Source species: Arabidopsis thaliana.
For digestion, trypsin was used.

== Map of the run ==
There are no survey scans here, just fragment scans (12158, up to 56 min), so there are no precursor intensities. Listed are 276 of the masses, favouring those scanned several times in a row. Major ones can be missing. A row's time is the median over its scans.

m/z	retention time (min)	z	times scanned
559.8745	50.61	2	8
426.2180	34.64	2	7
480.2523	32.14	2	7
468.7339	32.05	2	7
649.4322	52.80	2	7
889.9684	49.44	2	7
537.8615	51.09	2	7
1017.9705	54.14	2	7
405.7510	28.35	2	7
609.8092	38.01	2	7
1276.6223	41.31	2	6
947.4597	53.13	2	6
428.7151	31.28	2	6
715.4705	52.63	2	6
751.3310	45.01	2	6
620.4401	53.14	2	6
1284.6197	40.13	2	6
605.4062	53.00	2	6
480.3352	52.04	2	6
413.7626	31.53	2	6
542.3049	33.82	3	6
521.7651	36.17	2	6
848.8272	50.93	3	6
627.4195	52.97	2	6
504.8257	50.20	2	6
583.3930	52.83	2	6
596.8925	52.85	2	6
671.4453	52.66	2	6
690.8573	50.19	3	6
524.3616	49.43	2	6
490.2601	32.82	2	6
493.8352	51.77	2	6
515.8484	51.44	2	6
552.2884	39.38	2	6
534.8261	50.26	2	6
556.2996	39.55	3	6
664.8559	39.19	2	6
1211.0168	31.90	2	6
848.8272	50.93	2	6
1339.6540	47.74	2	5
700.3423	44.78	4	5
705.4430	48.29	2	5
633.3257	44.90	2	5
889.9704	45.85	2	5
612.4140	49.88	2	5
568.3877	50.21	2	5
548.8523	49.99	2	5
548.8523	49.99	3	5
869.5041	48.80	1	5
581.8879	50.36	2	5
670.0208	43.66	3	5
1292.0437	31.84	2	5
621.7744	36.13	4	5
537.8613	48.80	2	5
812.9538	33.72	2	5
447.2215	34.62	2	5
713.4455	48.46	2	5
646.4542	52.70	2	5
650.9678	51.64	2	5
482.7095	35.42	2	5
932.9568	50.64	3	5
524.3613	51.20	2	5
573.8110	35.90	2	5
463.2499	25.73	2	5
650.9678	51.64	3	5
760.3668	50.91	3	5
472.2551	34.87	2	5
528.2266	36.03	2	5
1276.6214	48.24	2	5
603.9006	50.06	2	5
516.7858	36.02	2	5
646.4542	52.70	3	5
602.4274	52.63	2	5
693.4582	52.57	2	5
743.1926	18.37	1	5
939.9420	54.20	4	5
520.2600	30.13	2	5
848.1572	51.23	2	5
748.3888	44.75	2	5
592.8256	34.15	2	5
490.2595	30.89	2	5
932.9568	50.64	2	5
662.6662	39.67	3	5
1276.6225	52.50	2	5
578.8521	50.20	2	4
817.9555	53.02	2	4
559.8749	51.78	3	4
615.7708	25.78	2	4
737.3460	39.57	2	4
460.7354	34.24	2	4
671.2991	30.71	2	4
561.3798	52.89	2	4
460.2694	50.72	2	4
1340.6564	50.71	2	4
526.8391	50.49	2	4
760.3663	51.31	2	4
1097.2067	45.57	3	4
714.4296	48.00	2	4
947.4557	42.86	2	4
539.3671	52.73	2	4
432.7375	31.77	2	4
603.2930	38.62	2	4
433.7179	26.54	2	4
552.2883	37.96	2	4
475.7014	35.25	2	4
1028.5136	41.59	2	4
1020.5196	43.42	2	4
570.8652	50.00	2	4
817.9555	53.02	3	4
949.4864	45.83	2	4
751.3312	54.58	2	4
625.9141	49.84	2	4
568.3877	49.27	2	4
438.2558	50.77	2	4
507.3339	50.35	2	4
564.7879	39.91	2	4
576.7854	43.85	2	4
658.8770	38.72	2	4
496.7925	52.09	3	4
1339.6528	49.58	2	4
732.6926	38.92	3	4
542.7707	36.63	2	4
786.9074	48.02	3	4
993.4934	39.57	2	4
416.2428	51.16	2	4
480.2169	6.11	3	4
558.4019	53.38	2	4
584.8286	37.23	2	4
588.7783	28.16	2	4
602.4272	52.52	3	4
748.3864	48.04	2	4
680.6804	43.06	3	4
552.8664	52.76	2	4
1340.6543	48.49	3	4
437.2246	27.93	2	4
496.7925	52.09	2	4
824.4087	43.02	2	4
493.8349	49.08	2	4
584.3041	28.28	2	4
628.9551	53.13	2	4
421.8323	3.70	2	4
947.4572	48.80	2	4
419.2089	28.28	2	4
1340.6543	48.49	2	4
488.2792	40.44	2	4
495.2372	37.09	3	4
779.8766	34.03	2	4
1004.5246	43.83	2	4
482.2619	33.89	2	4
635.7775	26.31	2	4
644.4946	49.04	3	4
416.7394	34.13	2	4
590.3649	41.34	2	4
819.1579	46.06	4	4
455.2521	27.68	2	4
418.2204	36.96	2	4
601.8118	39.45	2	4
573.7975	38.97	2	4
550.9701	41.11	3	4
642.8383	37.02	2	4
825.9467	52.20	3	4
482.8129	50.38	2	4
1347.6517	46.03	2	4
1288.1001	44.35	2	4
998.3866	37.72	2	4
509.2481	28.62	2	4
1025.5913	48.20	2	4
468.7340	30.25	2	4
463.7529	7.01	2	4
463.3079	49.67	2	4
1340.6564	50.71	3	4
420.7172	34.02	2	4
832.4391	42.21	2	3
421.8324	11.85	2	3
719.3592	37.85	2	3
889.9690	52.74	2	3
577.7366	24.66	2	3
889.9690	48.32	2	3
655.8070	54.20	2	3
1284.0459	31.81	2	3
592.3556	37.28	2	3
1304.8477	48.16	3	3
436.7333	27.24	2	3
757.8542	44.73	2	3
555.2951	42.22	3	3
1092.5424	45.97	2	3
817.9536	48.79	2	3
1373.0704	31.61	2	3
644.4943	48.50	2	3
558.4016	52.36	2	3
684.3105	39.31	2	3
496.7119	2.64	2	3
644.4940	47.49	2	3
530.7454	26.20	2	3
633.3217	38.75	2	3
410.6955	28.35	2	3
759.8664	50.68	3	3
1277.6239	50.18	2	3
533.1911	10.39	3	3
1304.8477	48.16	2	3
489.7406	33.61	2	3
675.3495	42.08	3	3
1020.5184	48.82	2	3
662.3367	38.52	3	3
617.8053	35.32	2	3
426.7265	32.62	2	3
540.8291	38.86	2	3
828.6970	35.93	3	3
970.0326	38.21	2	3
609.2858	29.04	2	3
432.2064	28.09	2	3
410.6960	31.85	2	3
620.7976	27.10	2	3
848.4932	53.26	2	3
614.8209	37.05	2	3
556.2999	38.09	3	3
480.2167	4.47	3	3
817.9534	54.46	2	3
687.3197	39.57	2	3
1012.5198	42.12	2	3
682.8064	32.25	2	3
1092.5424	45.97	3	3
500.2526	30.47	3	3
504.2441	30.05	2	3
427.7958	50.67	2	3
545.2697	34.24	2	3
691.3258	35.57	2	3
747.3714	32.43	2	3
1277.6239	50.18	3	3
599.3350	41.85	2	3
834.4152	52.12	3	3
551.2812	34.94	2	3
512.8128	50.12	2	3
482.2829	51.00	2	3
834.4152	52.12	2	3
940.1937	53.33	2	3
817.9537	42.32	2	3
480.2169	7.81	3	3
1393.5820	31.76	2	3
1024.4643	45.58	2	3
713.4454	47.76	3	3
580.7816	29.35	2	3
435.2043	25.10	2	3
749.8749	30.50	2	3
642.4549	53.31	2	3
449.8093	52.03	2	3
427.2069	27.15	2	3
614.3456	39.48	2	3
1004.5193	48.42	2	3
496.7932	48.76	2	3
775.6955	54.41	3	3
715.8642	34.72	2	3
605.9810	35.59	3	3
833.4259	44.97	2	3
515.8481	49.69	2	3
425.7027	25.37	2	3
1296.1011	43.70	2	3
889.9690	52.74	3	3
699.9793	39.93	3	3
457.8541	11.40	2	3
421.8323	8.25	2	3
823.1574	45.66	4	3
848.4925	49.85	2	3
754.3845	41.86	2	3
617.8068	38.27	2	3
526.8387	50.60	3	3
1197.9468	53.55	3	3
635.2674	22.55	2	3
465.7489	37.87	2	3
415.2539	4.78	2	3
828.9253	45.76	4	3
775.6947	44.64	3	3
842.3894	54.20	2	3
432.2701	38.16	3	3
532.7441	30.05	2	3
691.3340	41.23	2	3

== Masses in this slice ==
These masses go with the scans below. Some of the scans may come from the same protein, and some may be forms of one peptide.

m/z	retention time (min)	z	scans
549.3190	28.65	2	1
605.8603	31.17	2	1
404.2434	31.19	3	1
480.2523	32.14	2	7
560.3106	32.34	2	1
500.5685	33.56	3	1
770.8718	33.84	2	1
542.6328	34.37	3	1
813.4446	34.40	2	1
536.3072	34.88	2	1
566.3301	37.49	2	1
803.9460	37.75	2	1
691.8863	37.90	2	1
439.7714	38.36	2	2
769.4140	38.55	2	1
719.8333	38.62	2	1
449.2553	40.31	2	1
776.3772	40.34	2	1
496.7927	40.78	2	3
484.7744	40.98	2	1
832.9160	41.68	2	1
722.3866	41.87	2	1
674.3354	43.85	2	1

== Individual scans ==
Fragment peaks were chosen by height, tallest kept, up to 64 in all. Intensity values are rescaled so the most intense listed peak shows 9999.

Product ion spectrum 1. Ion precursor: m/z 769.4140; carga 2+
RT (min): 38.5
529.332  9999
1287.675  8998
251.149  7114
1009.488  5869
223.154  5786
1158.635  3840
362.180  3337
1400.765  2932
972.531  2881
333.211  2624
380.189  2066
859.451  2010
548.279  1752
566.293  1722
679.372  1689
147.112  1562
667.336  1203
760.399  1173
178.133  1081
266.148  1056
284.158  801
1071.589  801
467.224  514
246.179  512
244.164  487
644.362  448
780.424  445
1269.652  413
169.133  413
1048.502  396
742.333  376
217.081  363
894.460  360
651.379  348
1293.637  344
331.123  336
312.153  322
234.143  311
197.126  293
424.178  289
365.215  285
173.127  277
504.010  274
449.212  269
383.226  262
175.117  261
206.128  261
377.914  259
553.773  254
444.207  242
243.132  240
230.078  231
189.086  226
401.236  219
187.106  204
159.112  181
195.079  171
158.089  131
Peak assignments:
y1	147.112
int(SV-CO)	159.112
int(PV-CO)	169.133
int(SV)	187.106
int(ES-CO)	189.086
int(PV)	197.126
int(ES)	217.081
a2	223.154
int(ND)	230.078
int(LE)	243.132
y2	246.179
b2	251.149
int(PVS-H2O)	266.148
int(PVS)	284.158
int(DPV)	312.153
int(TND)	331.123
y3	333.211
b3-H2O	362.180
b3	380.189
int(PVSV)	383.226
int(SVLT)	401.236
int(LTND)	444.207
b4-H2O	449.212
b4	467.224
y5	529.332
b5-H2O	548.279
b10^2	553.773
b5	566.293
y6	644.362
a6	651.379
b6	679.372
p-H2O^2	760.399
b7	780.424
y8	859.451
b8	894.460
y9	972.531
b9	1009.488
y10	1071.589
y11	1158.635
y12-H2O	1269.652
y12	1287.675
y13	1400.765
Possible sequences: {"HLESVLTNDPVSVK": "99%"}

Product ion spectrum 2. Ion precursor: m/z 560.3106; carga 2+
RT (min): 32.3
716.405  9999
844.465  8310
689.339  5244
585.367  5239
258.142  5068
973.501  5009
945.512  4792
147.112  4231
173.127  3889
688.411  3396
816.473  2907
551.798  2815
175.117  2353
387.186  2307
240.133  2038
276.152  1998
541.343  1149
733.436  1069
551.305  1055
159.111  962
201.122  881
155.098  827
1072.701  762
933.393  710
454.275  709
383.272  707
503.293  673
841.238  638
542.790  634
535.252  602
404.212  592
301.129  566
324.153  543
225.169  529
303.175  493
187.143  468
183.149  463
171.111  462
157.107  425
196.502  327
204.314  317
Peak assignments:
y1	147.112
y2-H2O	258.142
y2	276.152
b3	383.272
y3-NH3	387.186
y3	404.212
y4	535.252
p-H2O^2	551.305
p-NH3^2	551.798
b5	585.367
a6	688.411
b6	716.405
a7	816.473
b7	844.465
y8-H2O	945.512
b8	973.501
Possible sequences: {"RLLTTMQEK": "98%"}

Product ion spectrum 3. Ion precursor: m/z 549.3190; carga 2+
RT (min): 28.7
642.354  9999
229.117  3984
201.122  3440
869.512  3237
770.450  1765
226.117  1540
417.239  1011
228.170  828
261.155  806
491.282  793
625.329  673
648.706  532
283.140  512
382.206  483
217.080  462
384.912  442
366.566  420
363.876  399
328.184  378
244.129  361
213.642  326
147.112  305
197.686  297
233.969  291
Peak assignments:
y1	147.112
a2	201.122
int(PQ)	226.117
int(VK)	228.170
b2	229.117
y2-NH3	244.129
y2	261.155
int(PQG)	283.140
b3	328.184
int(PQGV)	382.206
y4	417.239
y6-NH3	625.329
y6	642.354
y7	770.450
y8	869.512
Possible sequences: {"VEVKPQGVNK": "99%"}

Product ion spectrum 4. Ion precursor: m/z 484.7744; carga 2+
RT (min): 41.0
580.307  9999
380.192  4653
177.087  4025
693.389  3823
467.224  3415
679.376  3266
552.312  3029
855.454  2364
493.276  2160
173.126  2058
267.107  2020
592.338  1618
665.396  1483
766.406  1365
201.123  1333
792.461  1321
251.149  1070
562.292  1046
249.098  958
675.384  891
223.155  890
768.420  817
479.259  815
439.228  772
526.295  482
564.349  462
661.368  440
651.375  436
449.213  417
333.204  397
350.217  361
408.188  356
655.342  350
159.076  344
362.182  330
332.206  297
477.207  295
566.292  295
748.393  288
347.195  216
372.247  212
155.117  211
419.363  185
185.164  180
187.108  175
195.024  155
Peak assignments:
y2-H2O	159.076
a2	173.126
y2	177.087
int(VS)	187.108
b2	201.123
int(HI-CO)	223.155
int(EH-H2O)	249.098
int(HI)	251.149
int(EH)	267.107
b6^2	347.195
int(HIV)	350.217
int(IEH-H2O)	362.182
int(IEH)	380.192
int(SIEH)	467.224
int(EHIV)	479.259
int(IEHI)	493.276
y5	526.295
a5	552.312
b5-H2O	562.292
b5	580.307
y6	655.342
a6	665.396
b6-H2O	675.384
b6	693.389
y7	768.420
b7	792.461
y8	855.454
Possible sequences: {"LSIEHIVSA": "99%"}

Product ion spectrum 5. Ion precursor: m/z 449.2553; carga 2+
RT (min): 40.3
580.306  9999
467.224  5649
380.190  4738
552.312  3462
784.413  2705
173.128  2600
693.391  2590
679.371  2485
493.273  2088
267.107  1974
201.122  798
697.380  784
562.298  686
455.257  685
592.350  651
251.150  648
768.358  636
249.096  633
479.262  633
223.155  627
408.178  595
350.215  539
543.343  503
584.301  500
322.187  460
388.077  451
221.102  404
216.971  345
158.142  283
Against scan 4, this peptide measures about 71.04 Da lighter. Shared peaks include scan 4's b2, b5 and b6. Moved by the same mass: scan 4's y5 to 455.257 (y4 here), y6 to 584.301 (y5 here), y7 to 697.380 (y6 here), y8 to 784.413 (y7 here).
Peak assignments:
a2	173.128
b2	201.122
int(HI-CO)	223.155
int(EH-H2O)	249.096
int(HI)	251.150
int(EH)	267.107
int(HIV)	350.215
int(IEH)	380.190
y4	455.257
int(SIEH)	467.224
int(IEHI)	493.273
a5	552.312
b5-H2O	562.298
b5	580.306
y5	584.301
y6-H2O	679.371
b6	693.391
y6	697.380
y7	784.413
Possible sequences: {"LSIEHIVS": "99%"}

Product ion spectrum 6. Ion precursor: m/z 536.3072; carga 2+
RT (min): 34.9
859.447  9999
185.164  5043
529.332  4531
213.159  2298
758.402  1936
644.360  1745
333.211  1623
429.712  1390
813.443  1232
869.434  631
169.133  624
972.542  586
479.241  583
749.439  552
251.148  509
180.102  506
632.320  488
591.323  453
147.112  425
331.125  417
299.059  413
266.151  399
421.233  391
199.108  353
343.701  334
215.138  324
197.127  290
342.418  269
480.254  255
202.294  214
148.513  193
Compared with scan 1, this peptide measures about 466.21 Da lighter. Shared peaks include that scan's y1, y3, y5, y6 and y8. Shifted by that mass: that scan's b6 to 213.159 (b2 here).
Peak assignments:
y1	147.112
int(PV-CO)	169.133
a2	185.164
int(PV)	197.127
b2	213.159
int(LT)	215.138
int(TND)	331.125
y3	333.211
y5	529.332
y6	644.360
y7	758.402
y8	859.447
Possible sequences: {"VLTNDPVSVK": "99%"}

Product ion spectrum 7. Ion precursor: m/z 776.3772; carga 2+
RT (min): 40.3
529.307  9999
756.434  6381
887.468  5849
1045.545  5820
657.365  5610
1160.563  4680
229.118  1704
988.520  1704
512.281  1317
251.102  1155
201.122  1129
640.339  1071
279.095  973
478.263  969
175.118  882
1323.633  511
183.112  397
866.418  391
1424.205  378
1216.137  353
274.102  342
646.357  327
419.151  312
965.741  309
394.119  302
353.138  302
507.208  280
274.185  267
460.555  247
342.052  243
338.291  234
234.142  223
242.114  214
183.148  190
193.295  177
Peak assignments:
y1	175.118
a2	201.122
b2	229.118
int(PGS)	242.114
int(DY-CO)	251.102
int(DGT)	274.102
int(DY)	279.095
b4	507.208
y5-NH3	512.281
y5	529.307
y6-NH3	640.339
y6	657.365
y7	756.434
y8	887.468
y9	988.520
y10	1045.545
y11	1160.563
y12	1323.633
Possible sequences: {"LDYDGTMVQPGSIR": "99%"}

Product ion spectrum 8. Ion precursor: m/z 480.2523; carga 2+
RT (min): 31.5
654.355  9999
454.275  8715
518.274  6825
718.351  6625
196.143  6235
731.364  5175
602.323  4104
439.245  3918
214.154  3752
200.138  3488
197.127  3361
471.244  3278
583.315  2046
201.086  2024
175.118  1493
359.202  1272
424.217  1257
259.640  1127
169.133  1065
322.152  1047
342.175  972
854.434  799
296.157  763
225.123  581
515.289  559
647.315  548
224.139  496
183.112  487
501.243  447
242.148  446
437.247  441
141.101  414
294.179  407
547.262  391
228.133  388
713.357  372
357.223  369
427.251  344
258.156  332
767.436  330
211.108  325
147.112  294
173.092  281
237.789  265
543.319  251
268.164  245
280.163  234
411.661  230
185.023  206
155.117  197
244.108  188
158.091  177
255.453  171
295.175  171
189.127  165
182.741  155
Peak assignments:
y1-NH3	158.091
y1	175.118
a2	214.154
b2-H2O	224.139
b2-NH3	225.123
b2	242.148
y2-CH4SO	258.156
y4^2	259.640
b3-H2O	295.175
b3-NH3	296.157
y2	322.152
y3-CH4SO	357.223
b4-H2O	424.217
y4-CH4SO	454.275
p-H2O^2	471.244
y4-NH3	501.243
y4	518.274
y5-CH4SO	583.315
y5	647.315
y6-CH4SO	654.355
y6	718.351
y7-CH4SO	767.436
Possible sequences: {"QIAEPVM[Oxidation]R": "99%"}

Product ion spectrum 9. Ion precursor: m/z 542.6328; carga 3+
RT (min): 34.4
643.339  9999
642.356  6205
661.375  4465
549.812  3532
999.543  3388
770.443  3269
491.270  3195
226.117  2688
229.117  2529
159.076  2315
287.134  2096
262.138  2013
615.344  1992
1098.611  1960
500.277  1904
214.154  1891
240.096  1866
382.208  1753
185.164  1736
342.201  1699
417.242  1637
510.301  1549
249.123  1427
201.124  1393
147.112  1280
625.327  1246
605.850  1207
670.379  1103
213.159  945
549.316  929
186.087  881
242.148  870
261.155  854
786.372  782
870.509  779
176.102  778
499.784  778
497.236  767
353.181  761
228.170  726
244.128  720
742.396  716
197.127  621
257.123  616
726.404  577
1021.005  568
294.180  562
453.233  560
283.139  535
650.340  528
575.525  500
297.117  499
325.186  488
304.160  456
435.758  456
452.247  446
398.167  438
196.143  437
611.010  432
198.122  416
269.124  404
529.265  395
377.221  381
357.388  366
Compared with scan 3, this peptide measures about 528.25 Da heavier. Recurring here: scan 3's y1, y2 and y4.
Peak assignments:
y1	147.112
b2	159.076
int(LV-CO)	185.164
int(GQ)	186.087
int(VE-CO)	201.124
int(LV)	213.159
int(QL-CO)	214.154
int(VK)	228.170
int(VE)	229.117
int(QL)	242.148
y2-NH3	244.128
int(QQ)	257.123
y2	261.155
b3-H2O	269.124
b3	287.134
int(LVE)	342.201
b4-NH3	398.167
y4	417.242
y8^2	435.758
y9-H2O^2	491.270
int(PQ[Deamidated]GVN)	497.236
y9^2	500.277
y5-NH3	529.265
y10^2	549.812
b12-NH3^2	625.327
y6	643.339
y12-H2O^2	661.375
y12^2	670.379
y8	870.509
y9	999.543
y10	1098.611
Possible sequences: {"TGQQLVEVKPQ[Deamidated]GVNK": "70%", "TGQQLVEVKPQGVN[Deamidated]K": "15%"}
Same sequence; the site is what is uncertain.

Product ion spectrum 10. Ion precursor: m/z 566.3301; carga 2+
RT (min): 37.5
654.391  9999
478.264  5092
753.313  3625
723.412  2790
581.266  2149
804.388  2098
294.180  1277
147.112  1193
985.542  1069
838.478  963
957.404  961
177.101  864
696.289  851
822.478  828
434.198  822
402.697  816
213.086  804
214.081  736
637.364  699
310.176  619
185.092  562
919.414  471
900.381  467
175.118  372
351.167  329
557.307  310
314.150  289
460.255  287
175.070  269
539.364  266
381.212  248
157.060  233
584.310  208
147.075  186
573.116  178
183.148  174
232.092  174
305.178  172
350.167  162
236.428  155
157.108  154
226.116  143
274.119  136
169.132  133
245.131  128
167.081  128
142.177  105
Peak assignments:
y1	147.112
int(PS-H2O)	167.081
int(PS)	185.092
int(DP)	213.086
y2	294.180
y3	381.212
y4-H2O	460.255
y4	478.264
b5	539.364
b6-NH3	637.364
b6	654.391
b8	838.478
b9	985.542
Possible sequences: {"RVVALDPSFK": "99%"}

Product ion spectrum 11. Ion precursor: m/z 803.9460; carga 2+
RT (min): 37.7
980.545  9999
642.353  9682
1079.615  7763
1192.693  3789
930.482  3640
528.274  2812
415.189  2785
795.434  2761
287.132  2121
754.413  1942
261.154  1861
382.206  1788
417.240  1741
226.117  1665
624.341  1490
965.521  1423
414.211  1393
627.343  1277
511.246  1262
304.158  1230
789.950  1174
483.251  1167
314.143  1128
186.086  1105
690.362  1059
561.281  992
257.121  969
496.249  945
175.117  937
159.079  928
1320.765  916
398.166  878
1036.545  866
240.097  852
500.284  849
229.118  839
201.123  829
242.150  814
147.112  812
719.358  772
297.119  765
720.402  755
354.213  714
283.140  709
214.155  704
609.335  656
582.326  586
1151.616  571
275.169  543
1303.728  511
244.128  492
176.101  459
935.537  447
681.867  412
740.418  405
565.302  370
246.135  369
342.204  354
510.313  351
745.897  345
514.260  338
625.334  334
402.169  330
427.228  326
Against scan 3, this peptide measures about 509.25 Da heavier. Shared peaks include scan 3's y1, y2, y4 and y6.
Peak assignments:
y1	147.112
b2	159.079
int(GQ)	186.086
int(QL-CO)	214.155
int(PQ)	226.117
int(QL)	242.150
y2-NH3	244.128
int(QQ)	257.121
y2	261.154
int(PQG)	283.140
b3	287.132
int(GQQ)	314.143
int(KPQ)	354.213
int(PQGV)	382.206
b4-NH3	398.166
b4	415.189
y4	417.240
int(GQQL)	427.228
int(PQGVN)	496.249
b5-NH3	511.246
b5	528.274
b6-H2O	609.335
b12^2	624.341
y6-NH3	625.334
b6	627.343
y6	642.353
p-NH3^2	795.434
b9	965.521
y9	980.545
y10	1079.615
y11	1192.693
y12-NH3	1303.728
y12	1320.765
Possible sequences: {"TGQQLVE[Dehydrated]VKPQGVNK": "80%"}

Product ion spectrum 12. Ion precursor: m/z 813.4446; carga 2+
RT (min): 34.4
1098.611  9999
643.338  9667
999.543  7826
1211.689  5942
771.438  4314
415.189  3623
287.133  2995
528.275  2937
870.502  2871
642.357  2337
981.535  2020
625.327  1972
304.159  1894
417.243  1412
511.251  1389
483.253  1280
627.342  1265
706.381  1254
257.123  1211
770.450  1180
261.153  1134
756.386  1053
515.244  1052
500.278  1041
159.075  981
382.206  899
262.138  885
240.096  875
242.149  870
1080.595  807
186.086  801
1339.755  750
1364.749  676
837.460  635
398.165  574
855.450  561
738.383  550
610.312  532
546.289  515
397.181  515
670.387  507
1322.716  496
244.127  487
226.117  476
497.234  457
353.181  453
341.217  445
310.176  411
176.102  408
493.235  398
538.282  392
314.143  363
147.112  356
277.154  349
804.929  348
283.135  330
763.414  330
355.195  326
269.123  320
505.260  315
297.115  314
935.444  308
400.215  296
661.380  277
Against scan 3, this peptide measures about 528.25 Da heavier. Recurring here: scan 3's y1, y2 and y4.
Peak assignments:
y1	147.112
b2	159.075
int(GQ)	186.086
int(QL)	242.149
y2-NH3	244.127
int(QQ)	257.123
y2	261.153
b3-H2O	269.123
b3	287.133
int(GQQ)	314.143
int(QLV)	341.217
int(KPQ[Deamidated])	355.195
b4-H2O	397.181
b4-NH3	398.165
y4-NH3	400.215
b4	415.189
y4	417.243
int(PQ[Deamidated]GVN)	497.234
y9^2	500.278
b5-NH3	511.251
b5	528.275
y5	546.289
b6-NH3	610.312
b12-NH3^2	625.327
b6	627.342
y6	643.338
y12-H2O^2	661.380
y12^2	670.387
b7-H2O	738.383
b7	756.386
y7	771.438
p-NH3^2	804.929
b8	855.450
y8	870.502
y9-H2O	981.535
y9	999.543
b10	1080.595
y10	1098.611
y11	1211.689
y12-NH3	1322.716
y12	1339.755
Possible sequences: {"TGQQLVEVKPQ[Deamidated]GVNK": "60%", "TGQQLVEVKPQGVN[Deamidated]K": "35%"}
Same sequence; the site is what is uncertain.

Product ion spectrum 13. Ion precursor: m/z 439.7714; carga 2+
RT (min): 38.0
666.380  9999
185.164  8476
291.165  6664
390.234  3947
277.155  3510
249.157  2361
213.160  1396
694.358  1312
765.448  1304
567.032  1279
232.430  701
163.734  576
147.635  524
Peak assignments:
a2	185.164
b2	213.160
int(YL-CO)	249.157
int(YL)	277.155
y3	291.165
y4	390.234
y6	666.380
y7	765.448
Possible sequences: {"IVYLVSGK": "99%"}

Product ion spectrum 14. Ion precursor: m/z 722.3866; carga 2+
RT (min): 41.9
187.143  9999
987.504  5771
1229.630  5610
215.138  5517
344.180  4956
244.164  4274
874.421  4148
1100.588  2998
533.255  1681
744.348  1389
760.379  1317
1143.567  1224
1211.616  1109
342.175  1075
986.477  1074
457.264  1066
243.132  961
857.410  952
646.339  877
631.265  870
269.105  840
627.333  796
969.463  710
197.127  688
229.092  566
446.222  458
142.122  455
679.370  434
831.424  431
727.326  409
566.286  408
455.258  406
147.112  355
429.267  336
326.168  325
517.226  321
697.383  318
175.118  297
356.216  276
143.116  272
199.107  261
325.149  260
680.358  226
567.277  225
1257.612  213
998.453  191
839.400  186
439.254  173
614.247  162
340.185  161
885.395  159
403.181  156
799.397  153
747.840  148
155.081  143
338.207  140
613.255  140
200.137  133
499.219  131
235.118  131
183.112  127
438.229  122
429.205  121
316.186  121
Peak assignments:
y1	147.112
a2	187.143
b2-H2O	197.127
b2	215.138
int(NN)	229.092
int(IE)	243.132
y2	244.164
a3	316.186
b3-H2O	326.168
int(IEI-H2O)	338.207
int(LNN)	342.175
b3	344.180
int(IEI)	356.216
int(LSSD)	403.181
y8-NH3^2	429.205
a4	429.267
b4-H2O	439.254
y4	446.222
int(ILNN)	455.258
b4	457.264
y5	533.255
y6	646.339
y7	760.379
y8	874.421
y9	987.504
y10	1100.588
y11-H2O	1211.616
y11	1229.630
Possible sequences: {"TIEILNNLSSDPK": "99%"}

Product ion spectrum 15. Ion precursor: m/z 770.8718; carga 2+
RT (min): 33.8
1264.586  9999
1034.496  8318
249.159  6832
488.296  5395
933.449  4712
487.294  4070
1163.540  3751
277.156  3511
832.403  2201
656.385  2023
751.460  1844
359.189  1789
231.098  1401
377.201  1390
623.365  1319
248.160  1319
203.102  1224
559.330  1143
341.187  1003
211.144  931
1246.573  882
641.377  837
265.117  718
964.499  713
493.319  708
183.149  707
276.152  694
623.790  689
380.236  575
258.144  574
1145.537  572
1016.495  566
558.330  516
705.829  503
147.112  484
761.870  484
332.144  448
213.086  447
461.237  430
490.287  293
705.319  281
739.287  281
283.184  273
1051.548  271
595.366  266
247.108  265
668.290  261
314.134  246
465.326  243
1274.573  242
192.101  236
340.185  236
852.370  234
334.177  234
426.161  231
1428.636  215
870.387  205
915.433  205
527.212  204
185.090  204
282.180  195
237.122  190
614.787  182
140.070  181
Peak assignments:
y1	147.112
int(TT-H2O)	185.090
int(TT)	203.102
int(TE-H2O)	213.086
int(TE)	231.098
int(YT-CO)	237.122
int(YT-H2O)	247.108
y2	248.160
a2	249.159
int(YT)	265.117
b2	277.156
int(TET-H2O)	314.134
int(TET)	332.144
y3-H2O	359.189
y3	377.201
y4	490.287
y12-H2O^2	623.790
y13-H2O^2	705.319
p-H2O^2	761.870
y8	832.403
y9-H2O	915.433
y9	933.449
y10-H2O	1016.495
y10	1034.496
y11-H2O	1145.537
y11	1163.540
y12-H2O	1246.573
y12	1264.586
Possible sequences: {"LYTETTD[Dehydrated]GSTIETK": "85%"}

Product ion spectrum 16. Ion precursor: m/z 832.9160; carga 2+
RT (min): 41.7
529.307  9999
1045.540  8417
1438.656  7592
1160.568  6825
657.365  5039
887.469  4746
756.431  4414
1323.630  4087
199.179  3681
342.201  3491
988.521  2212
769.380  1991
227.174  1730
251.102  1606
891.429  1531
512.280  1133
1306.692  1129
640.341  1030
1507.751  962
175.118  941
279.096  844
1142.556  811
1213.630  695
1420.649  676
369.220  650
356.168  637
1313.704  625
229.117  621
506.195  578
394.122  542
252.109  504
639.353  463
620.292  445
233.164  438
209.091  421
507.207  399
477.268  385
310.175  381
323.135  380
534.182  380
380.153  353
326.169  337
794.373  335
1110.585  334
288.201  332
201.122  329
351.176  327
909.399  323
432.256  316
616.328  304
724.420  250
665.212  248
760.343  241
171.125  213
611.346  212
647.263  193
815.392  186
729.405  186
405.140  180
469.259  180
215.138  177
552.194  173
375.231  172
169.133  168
Compared with scan 7, the neutral mass is about 113.08 Da heavier. Recurring here: scan 7's y5, y6, y7, y8, y9, y10, y11 and y12. Moved by the same mass: that scan's b2 to 342.201 (b3 here), b4 to 620.292 (b5 here).
Peak assignments:
y1	175.118
a2	199.179
int(SI)	201.122
b2	227.174
int(LD)	229.117
int(DY-CO)	251.102
int(DY)	279.096
y2	288.201
b3	342.201
y3	375.231
int(DYD)	394.122
int(DGTM)	405.140
y4	432.256
int(LDYD)	507.207
y5-NH3	512.280
y5	529.307
b5	620.292
y6-H2O	639.353
y6-NH3	640.341
y6	657.365
y7	756.431
b7-H2O	760.343
y8	887.469
b8	909.399
y9	988.521
y10	1045.540
y11-H2O	1142.556
y11	1160.568
y12	1323.630
y13-H2O	1420.649
y13	1438.656
Possible sequences: {"LLDYDGTMVQPGSIR": "99%"}

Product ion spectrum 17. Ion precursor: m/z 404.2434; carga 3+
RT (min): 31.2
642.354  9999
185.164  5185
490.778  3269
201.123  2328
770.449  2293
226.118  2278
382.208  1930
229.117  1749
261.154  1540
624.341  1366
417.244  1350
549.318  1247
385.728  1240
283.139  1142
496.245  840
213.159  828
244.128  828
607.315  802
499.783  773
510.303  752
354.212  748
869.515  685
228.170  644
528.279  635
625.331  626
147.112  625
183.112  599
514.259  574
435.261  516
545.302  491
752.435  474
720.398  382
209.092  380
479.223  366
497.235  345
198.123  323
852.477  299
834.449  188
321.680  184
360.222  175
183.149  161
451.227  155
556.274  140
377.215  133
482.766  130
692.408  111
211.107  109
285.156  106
Compared with scan 3, this peptide measures about 113.08 Da heavier. Recurring here: that scan's y1, y2, y4, y6, y7 and y8.
Peak assignments:
y1	147.112
a2	185.164
int(PQ-CO)	198.123
int(VE-CO)	201.123
int(VE-H2O)	211.107
b2	213.159
int(PQ)	226.118
int(VK)	228.170
int(VE)	229.117
y2-NH3	244.128
y2	261.154
int(PQG)	283.139
int(QGV)	285.156
y6^2	321.680
int(KPQ)	354.212
y3	360.222
y7-NH3^2	377.215
int(PQGV)	382.208
y7^2	385.728
y4	417.244
y8^2	435.261
y9-H2O^2	490.778
y9^2	499.783
y5-NH3	528.279
y5	545.302
y10^2	549.318
y6-NH3	625.331
y6	642.354
y7	770.449
y8	869.515
Possible sequences: {"LVEVKPQGVNK": "99%"}

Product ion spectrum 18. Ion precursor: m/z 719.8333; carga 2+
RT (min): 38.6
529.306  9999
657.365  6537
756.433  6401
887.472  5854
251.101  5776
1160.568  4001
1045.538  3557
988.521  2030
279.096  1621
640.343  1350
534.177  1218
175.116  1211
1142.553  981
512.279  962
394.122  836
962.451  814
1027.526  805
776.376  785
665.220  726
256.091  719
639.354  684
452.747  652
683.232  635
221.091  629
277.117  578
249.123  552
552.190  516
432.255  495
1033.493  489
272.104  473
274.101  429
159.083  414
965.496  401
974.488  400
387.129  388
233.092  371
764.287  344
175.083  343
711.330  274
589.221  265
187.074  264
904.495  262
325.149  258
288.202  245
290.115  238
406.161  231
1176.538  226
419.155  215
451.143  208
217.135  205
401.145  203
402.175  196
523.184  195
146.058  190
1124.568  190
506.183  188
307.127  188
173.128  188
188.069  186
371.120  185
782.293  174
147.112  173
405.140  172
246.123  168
Compared with scan 7, the neutral mass is about 113.09 Da lighter. Recurring here: that scan's y1, y5, y6, y7, y8, y9, y10 and y11. Moved by the same mass: scan 7's b4 to 394.122 (b3 here).
Peak assignments:
y1	175.116
int(TM)	233.092
a2	251.101
int(DGT-H2O)	256.091
int(GTM-H2O)	272.104
int(DGT)	274.101
b2	279.096
y2	288.202
int(GTM)	290.115
b3	394.122
int(DGTM)	405.140
y4	432.255
b4	451.143
y5-NH3	512.279
y5	529.306
b5-H2O	534.177
b5	552.190
y6-H2O	639.354
y6-NH3	640.343
y6	657.365
b6-H2O	665.220
b6	683.232
y7	756.433
b7-H2O	764.287
b7	782.293
y8	887.472
y9	988.521
y10-H2O	1027.526
y10	1045.538
y11-H2O	1142.553
y11	1160.568
Possible sequences: {"DYDGTMVQPGSIR": "99%"}

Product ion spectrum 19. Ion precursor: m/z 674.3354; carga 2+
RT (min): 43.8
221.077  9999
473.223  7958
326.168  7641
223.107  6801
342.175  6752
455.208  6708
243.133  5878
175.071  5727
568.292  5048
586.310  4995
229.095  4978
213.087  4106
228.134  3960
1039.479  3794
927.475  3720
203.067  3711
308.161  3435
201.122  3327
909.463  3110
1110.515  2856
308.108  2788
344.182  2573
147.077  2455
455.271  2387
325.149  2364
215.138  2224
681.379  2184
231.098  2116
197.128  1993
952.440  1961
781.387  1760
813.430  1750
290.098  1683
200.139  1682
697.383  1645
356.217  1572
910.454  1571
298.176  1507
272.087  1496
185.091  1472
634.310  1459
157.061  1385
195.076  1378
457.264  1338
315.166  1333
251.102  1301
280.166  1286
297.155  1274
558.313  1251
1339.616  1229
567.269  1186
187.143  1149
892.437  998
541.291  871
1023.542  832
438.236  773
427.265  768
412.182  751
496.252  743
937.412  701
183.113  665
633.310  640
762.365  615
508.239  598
Peak assignments:
int(SS-CO)	147.077
int(SS-H2O)	157.061
int(SS)	175.071
int(LS-H2O)	183.113
int(TI-CO)	187.143
int(TI-H2O)	197.128
int(LN-CO)	200.139
int(LS)	201.122
y2-H2O	203.067
b2-H2O	213.087
int(TI)	215.138
y2	221.077
int(LN)	228.134
int(NN)	229.095
b2	231.098
int(IE)	243.133
y3-H2O	290.098
int(NLS-H2O)	297.155
y3	308.108
int(NLS)	315.166
b3-H2O	326.168
int(LNN)	342.175
b3	344.182
int(IEI)	356.217
b4-H2O	455.208
int(TIEI)	457.264
b4	473.223
a5	558.313
b5-H2O	568.292
b5	586.310
b6-H2O	681.379
y7	762.365
b7	813.430
b8-H2O	909.463
b8-NH3	910.454
b8	927.475
b9-NH3	1023.542
Possible sequences: {"ETIEILNNLSSD": "99%"}

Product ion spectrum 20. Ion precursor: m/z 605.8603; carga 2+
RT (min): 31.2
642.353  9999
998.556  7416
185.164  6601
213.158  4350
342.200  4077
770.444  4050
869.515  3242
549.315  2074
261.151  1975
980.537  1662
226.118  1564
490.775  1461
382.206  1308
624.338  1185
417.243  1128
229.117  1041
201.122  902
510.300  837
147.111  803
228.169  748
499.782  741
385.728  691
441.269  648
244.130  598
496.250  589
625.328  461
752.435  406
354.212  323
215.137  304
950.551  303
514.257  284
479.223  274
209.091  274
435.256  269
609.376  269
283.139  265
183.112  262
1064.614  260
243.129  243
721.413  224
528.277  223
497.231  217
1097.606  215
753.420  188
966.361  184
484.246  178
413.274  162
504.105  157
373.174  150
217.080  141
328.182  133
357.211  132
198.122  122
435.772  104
Same neutral mass as scan 17, at another charge and at about the same time. The peaks in common include scan 17's y4, y6, y7, y7^2, y8, y8^2, y9^2 and y10^2.
Peak assignments:
y1	147.111
a2	185.164
int(PQ-CO)	198.122
int(VE-CO)	201.122
b2	213.158
int(PQ)	226.118
int(VK)	228.169
int(VE)	229.117
y2-NH3	244.130
y2	261.151
int(PQG)	283.139
int(VEV)	328.182
b3	342.200
int(KPQ)	354.212
int(EVK)	357.211
int(PQGV)	382.206
y7^2	385.728
a4	413.274
y4	417.243
y8^2	435.256
b4	441.269
y9-H2O^2	490.775
int(PQGVN)	496.250
y9^2	499.782
y5-NH3	528.277
y10^2	549.315
y6-NH3	625.328
y6	642.353
y7-NH3	753.420
y7	770.444
y8	869.515
b9	950.551
y9-H2O	980.537
y9	998.556
b10	1064.614
Possible sequences: {"LVEVKPQGVNK": "99%"}

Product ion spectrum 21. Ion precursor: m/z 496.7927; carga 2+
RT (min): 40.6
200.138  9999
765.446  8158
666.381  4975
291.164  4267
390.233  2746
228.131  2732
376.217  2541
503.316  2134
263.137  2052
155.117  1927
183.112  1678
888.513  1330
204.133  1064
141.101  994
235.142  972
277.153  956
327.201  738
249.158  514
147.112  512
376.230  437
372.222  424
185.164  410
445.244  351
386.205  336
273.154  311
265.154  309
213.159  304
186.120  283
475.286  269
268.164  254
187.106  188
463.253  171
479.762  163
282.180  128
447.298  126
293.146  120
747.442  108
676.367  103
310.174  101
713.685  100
Against scan 13, this peptide measures about 114.04 Da heavier. The peaks in common include that scan's y3, y4, y6 and y7. Shifted by that mass: scan 13's b2 to 327.201 (b3 here).
Peak assignments:
y1	147.112
int(IV-CO)	185.164
y2-NH3	187.106
a2	200.138
y2	204.133
int(IV)	213.159
b2	228.131
int(VY-CO)	235.142
int(YL-CO)	249.158
int(VY)	263.137
y3-H2O	273.154
int(YL)	277.153
y3	291.164
b3-NH3	310.174
b3	327.201
y4-H2O	372.222
y4	390.233
int(YLVS)	463.253
int(VYLV)	475.286
y5	503.316
y6	666.381
y7-H2O	747.442
y7	765.446
Possible sequences: {"NIVYLVSGK": "99%"}

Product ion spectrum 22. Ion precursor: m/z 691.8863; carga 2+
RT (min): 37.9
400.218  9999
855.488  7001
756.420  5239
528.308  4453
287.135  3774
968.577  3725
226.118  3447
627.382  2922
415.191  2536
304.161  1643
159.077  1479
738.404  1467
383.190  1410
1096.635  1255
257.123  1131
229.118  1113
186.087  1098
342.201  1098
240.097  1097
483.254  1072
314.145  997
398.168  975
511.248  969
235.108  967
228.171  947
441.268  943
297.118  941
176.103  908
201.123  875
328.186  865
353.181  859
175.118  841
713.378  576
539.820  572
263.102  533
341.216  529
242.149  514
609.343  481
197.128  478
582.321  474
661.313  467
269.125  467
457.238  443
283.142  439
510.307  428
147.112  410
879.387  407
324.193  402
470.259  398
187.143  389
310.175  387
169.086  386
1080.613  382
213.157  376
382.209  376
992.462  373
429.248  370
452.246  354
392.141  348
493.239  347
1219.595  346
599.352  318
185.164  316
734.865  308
Peak assignments:
b2	159.077
int(LV-CO)	185.164
int(GQ)	186.087
int(VE-CO)	201.123
int(LV)	213.157
int(PQ)	226.118
int(VK)	228.171
int(VE)	229.118
int(QL)	242.149
int(QQ)	257.123
b3-H2O	269.125
b3	287.135
int(VEV-H2O)	310.175
int(GQQ)	314.145
int(LVE-H2O)	324.193
int(VEV)	328.186
int(QLV)	341.216
int(LVE)	342.201
y4-H2O	382.209
y4-NH3	383.190
b4-NH3	398.168
y4	400.218
b4	415.191
int(LVEV)	441.268
int(QLVE)	470.259
b5-NH3	511.248
y5	528.308
y10-H2O^2	539.820
b6-H2O	609.343
y6	627.382
y7-H2O	738.404
y7	756.420
y8	855.488
y9	968.577
b10	1080.613
y10	1096.635
Possible sequences: {"TGQQLVEVKPQGV": "99%"}

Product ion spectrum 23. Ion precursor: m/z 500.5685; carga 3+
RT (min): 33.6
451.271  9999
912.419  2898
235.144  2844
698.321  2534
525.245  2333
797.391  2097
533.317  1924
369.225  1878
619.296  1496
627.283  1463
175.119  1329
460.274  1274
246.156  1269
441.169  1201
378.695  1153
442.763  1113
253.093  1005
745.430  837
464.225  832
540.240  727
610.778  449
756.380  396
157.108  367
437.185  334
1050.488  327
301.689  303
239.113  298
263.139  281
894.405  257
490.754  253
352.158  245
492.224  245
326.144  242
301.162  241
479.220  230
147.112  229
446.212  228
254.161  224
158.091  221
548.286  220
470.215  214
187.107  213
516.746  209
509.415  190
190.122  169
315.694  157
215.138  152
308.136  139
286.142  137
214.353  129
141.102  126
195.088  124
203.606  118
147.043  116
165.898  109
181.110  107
Peak assignments:
y1-H2O	157.108
y1-NH3	158.091
y1	175.119
a2	235.144
y2	246.156
b2	263.139
int(STH-H2O)	308.136
int(STH)	326.144
b6^2	352.158
int(STHD)	441.169
y3-H2O	446.212
y3	464.225
y8^2	525.245
y10-NH3^2	610.778
y4	627.283
y5	698.321
y6	797.391
y7-H2O	894.405
y7	912.419
Possible sequences: {"YVSTHDVAYW[Dioxidation]AR": "90%"}

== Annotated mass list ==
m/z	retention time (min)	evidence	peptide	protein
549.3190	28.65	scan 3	VEVKPQGVNK	TPS5
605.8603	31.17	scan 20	LVEVKPQGVNK	TPS5
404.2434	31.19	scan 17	LVEVKPQGVNK	TPS5
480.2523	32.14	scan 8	QIAEPVM[Oxidation]R	TPS5
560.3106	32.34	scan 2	RLLTTMQEK	TPS5
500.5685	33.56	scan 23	YVSTHDVAYW[Dioxidation]AR	TPS5
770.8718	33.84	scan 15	LYTETTD[Dehydrated]GSTIETK	TPS5
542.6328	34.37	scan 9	TGQQLVEVKPQ[Deamidated]GVNK (site uncertain)	TPS5
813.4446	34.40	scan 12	TGQQLVEVKPQ[Deamidated]GVNK (site uncertain)	TPS5
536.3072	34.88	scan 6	VLTNDPVSVK	TPS5
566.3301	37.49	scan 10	RVVALDPSFK	TPS5
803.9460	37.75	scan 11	TGQQLVE[Dehydrated]VKPQGVNK (uncertain)	TPS5, if the peptide is right
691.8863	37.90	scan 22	TGQQLVEVKPQGV	TPS5
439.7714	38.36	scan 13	IVYLVSGK	TPS5
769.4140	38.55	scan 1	HLESVLTNDPVSVK	TPS5
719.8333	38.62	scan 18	DYDGTMVQPGSIR	TPS5
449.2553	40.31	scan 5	LSIEHIVS	TPS5
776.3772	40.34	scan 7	LDYDGTMVQPGSIR	TPS5
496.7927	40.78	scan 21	NIVYLVSGK	TPS5
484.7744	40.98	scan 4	LSIEHIVSA	TPS5
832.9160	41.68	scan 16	LLDYDGTMVQPGSIR	TPS5
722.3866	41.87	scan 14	TIEILNNLSSDPK	TPS5
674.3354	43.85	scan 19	ETIEILNNLSSD	TPS5

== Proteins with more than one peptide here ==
- Scans 1, 2, 3, 4, 5, 6, 7, 8, 9, 10, 12, 13, 14, 15, 16, 17, 18, 19, 20, 21, 22 and 23: 20 peptides of Alpha,alpha-trehalose-phosphate synthase [UDP-forming] 5 (TPS5, O23617). These scans cover residues 527-538, 566-575, 577-585, 595-609, 615-637, 683-704, 730-758 and 764-772 of its 862 residues. Scan 11 may belong here too.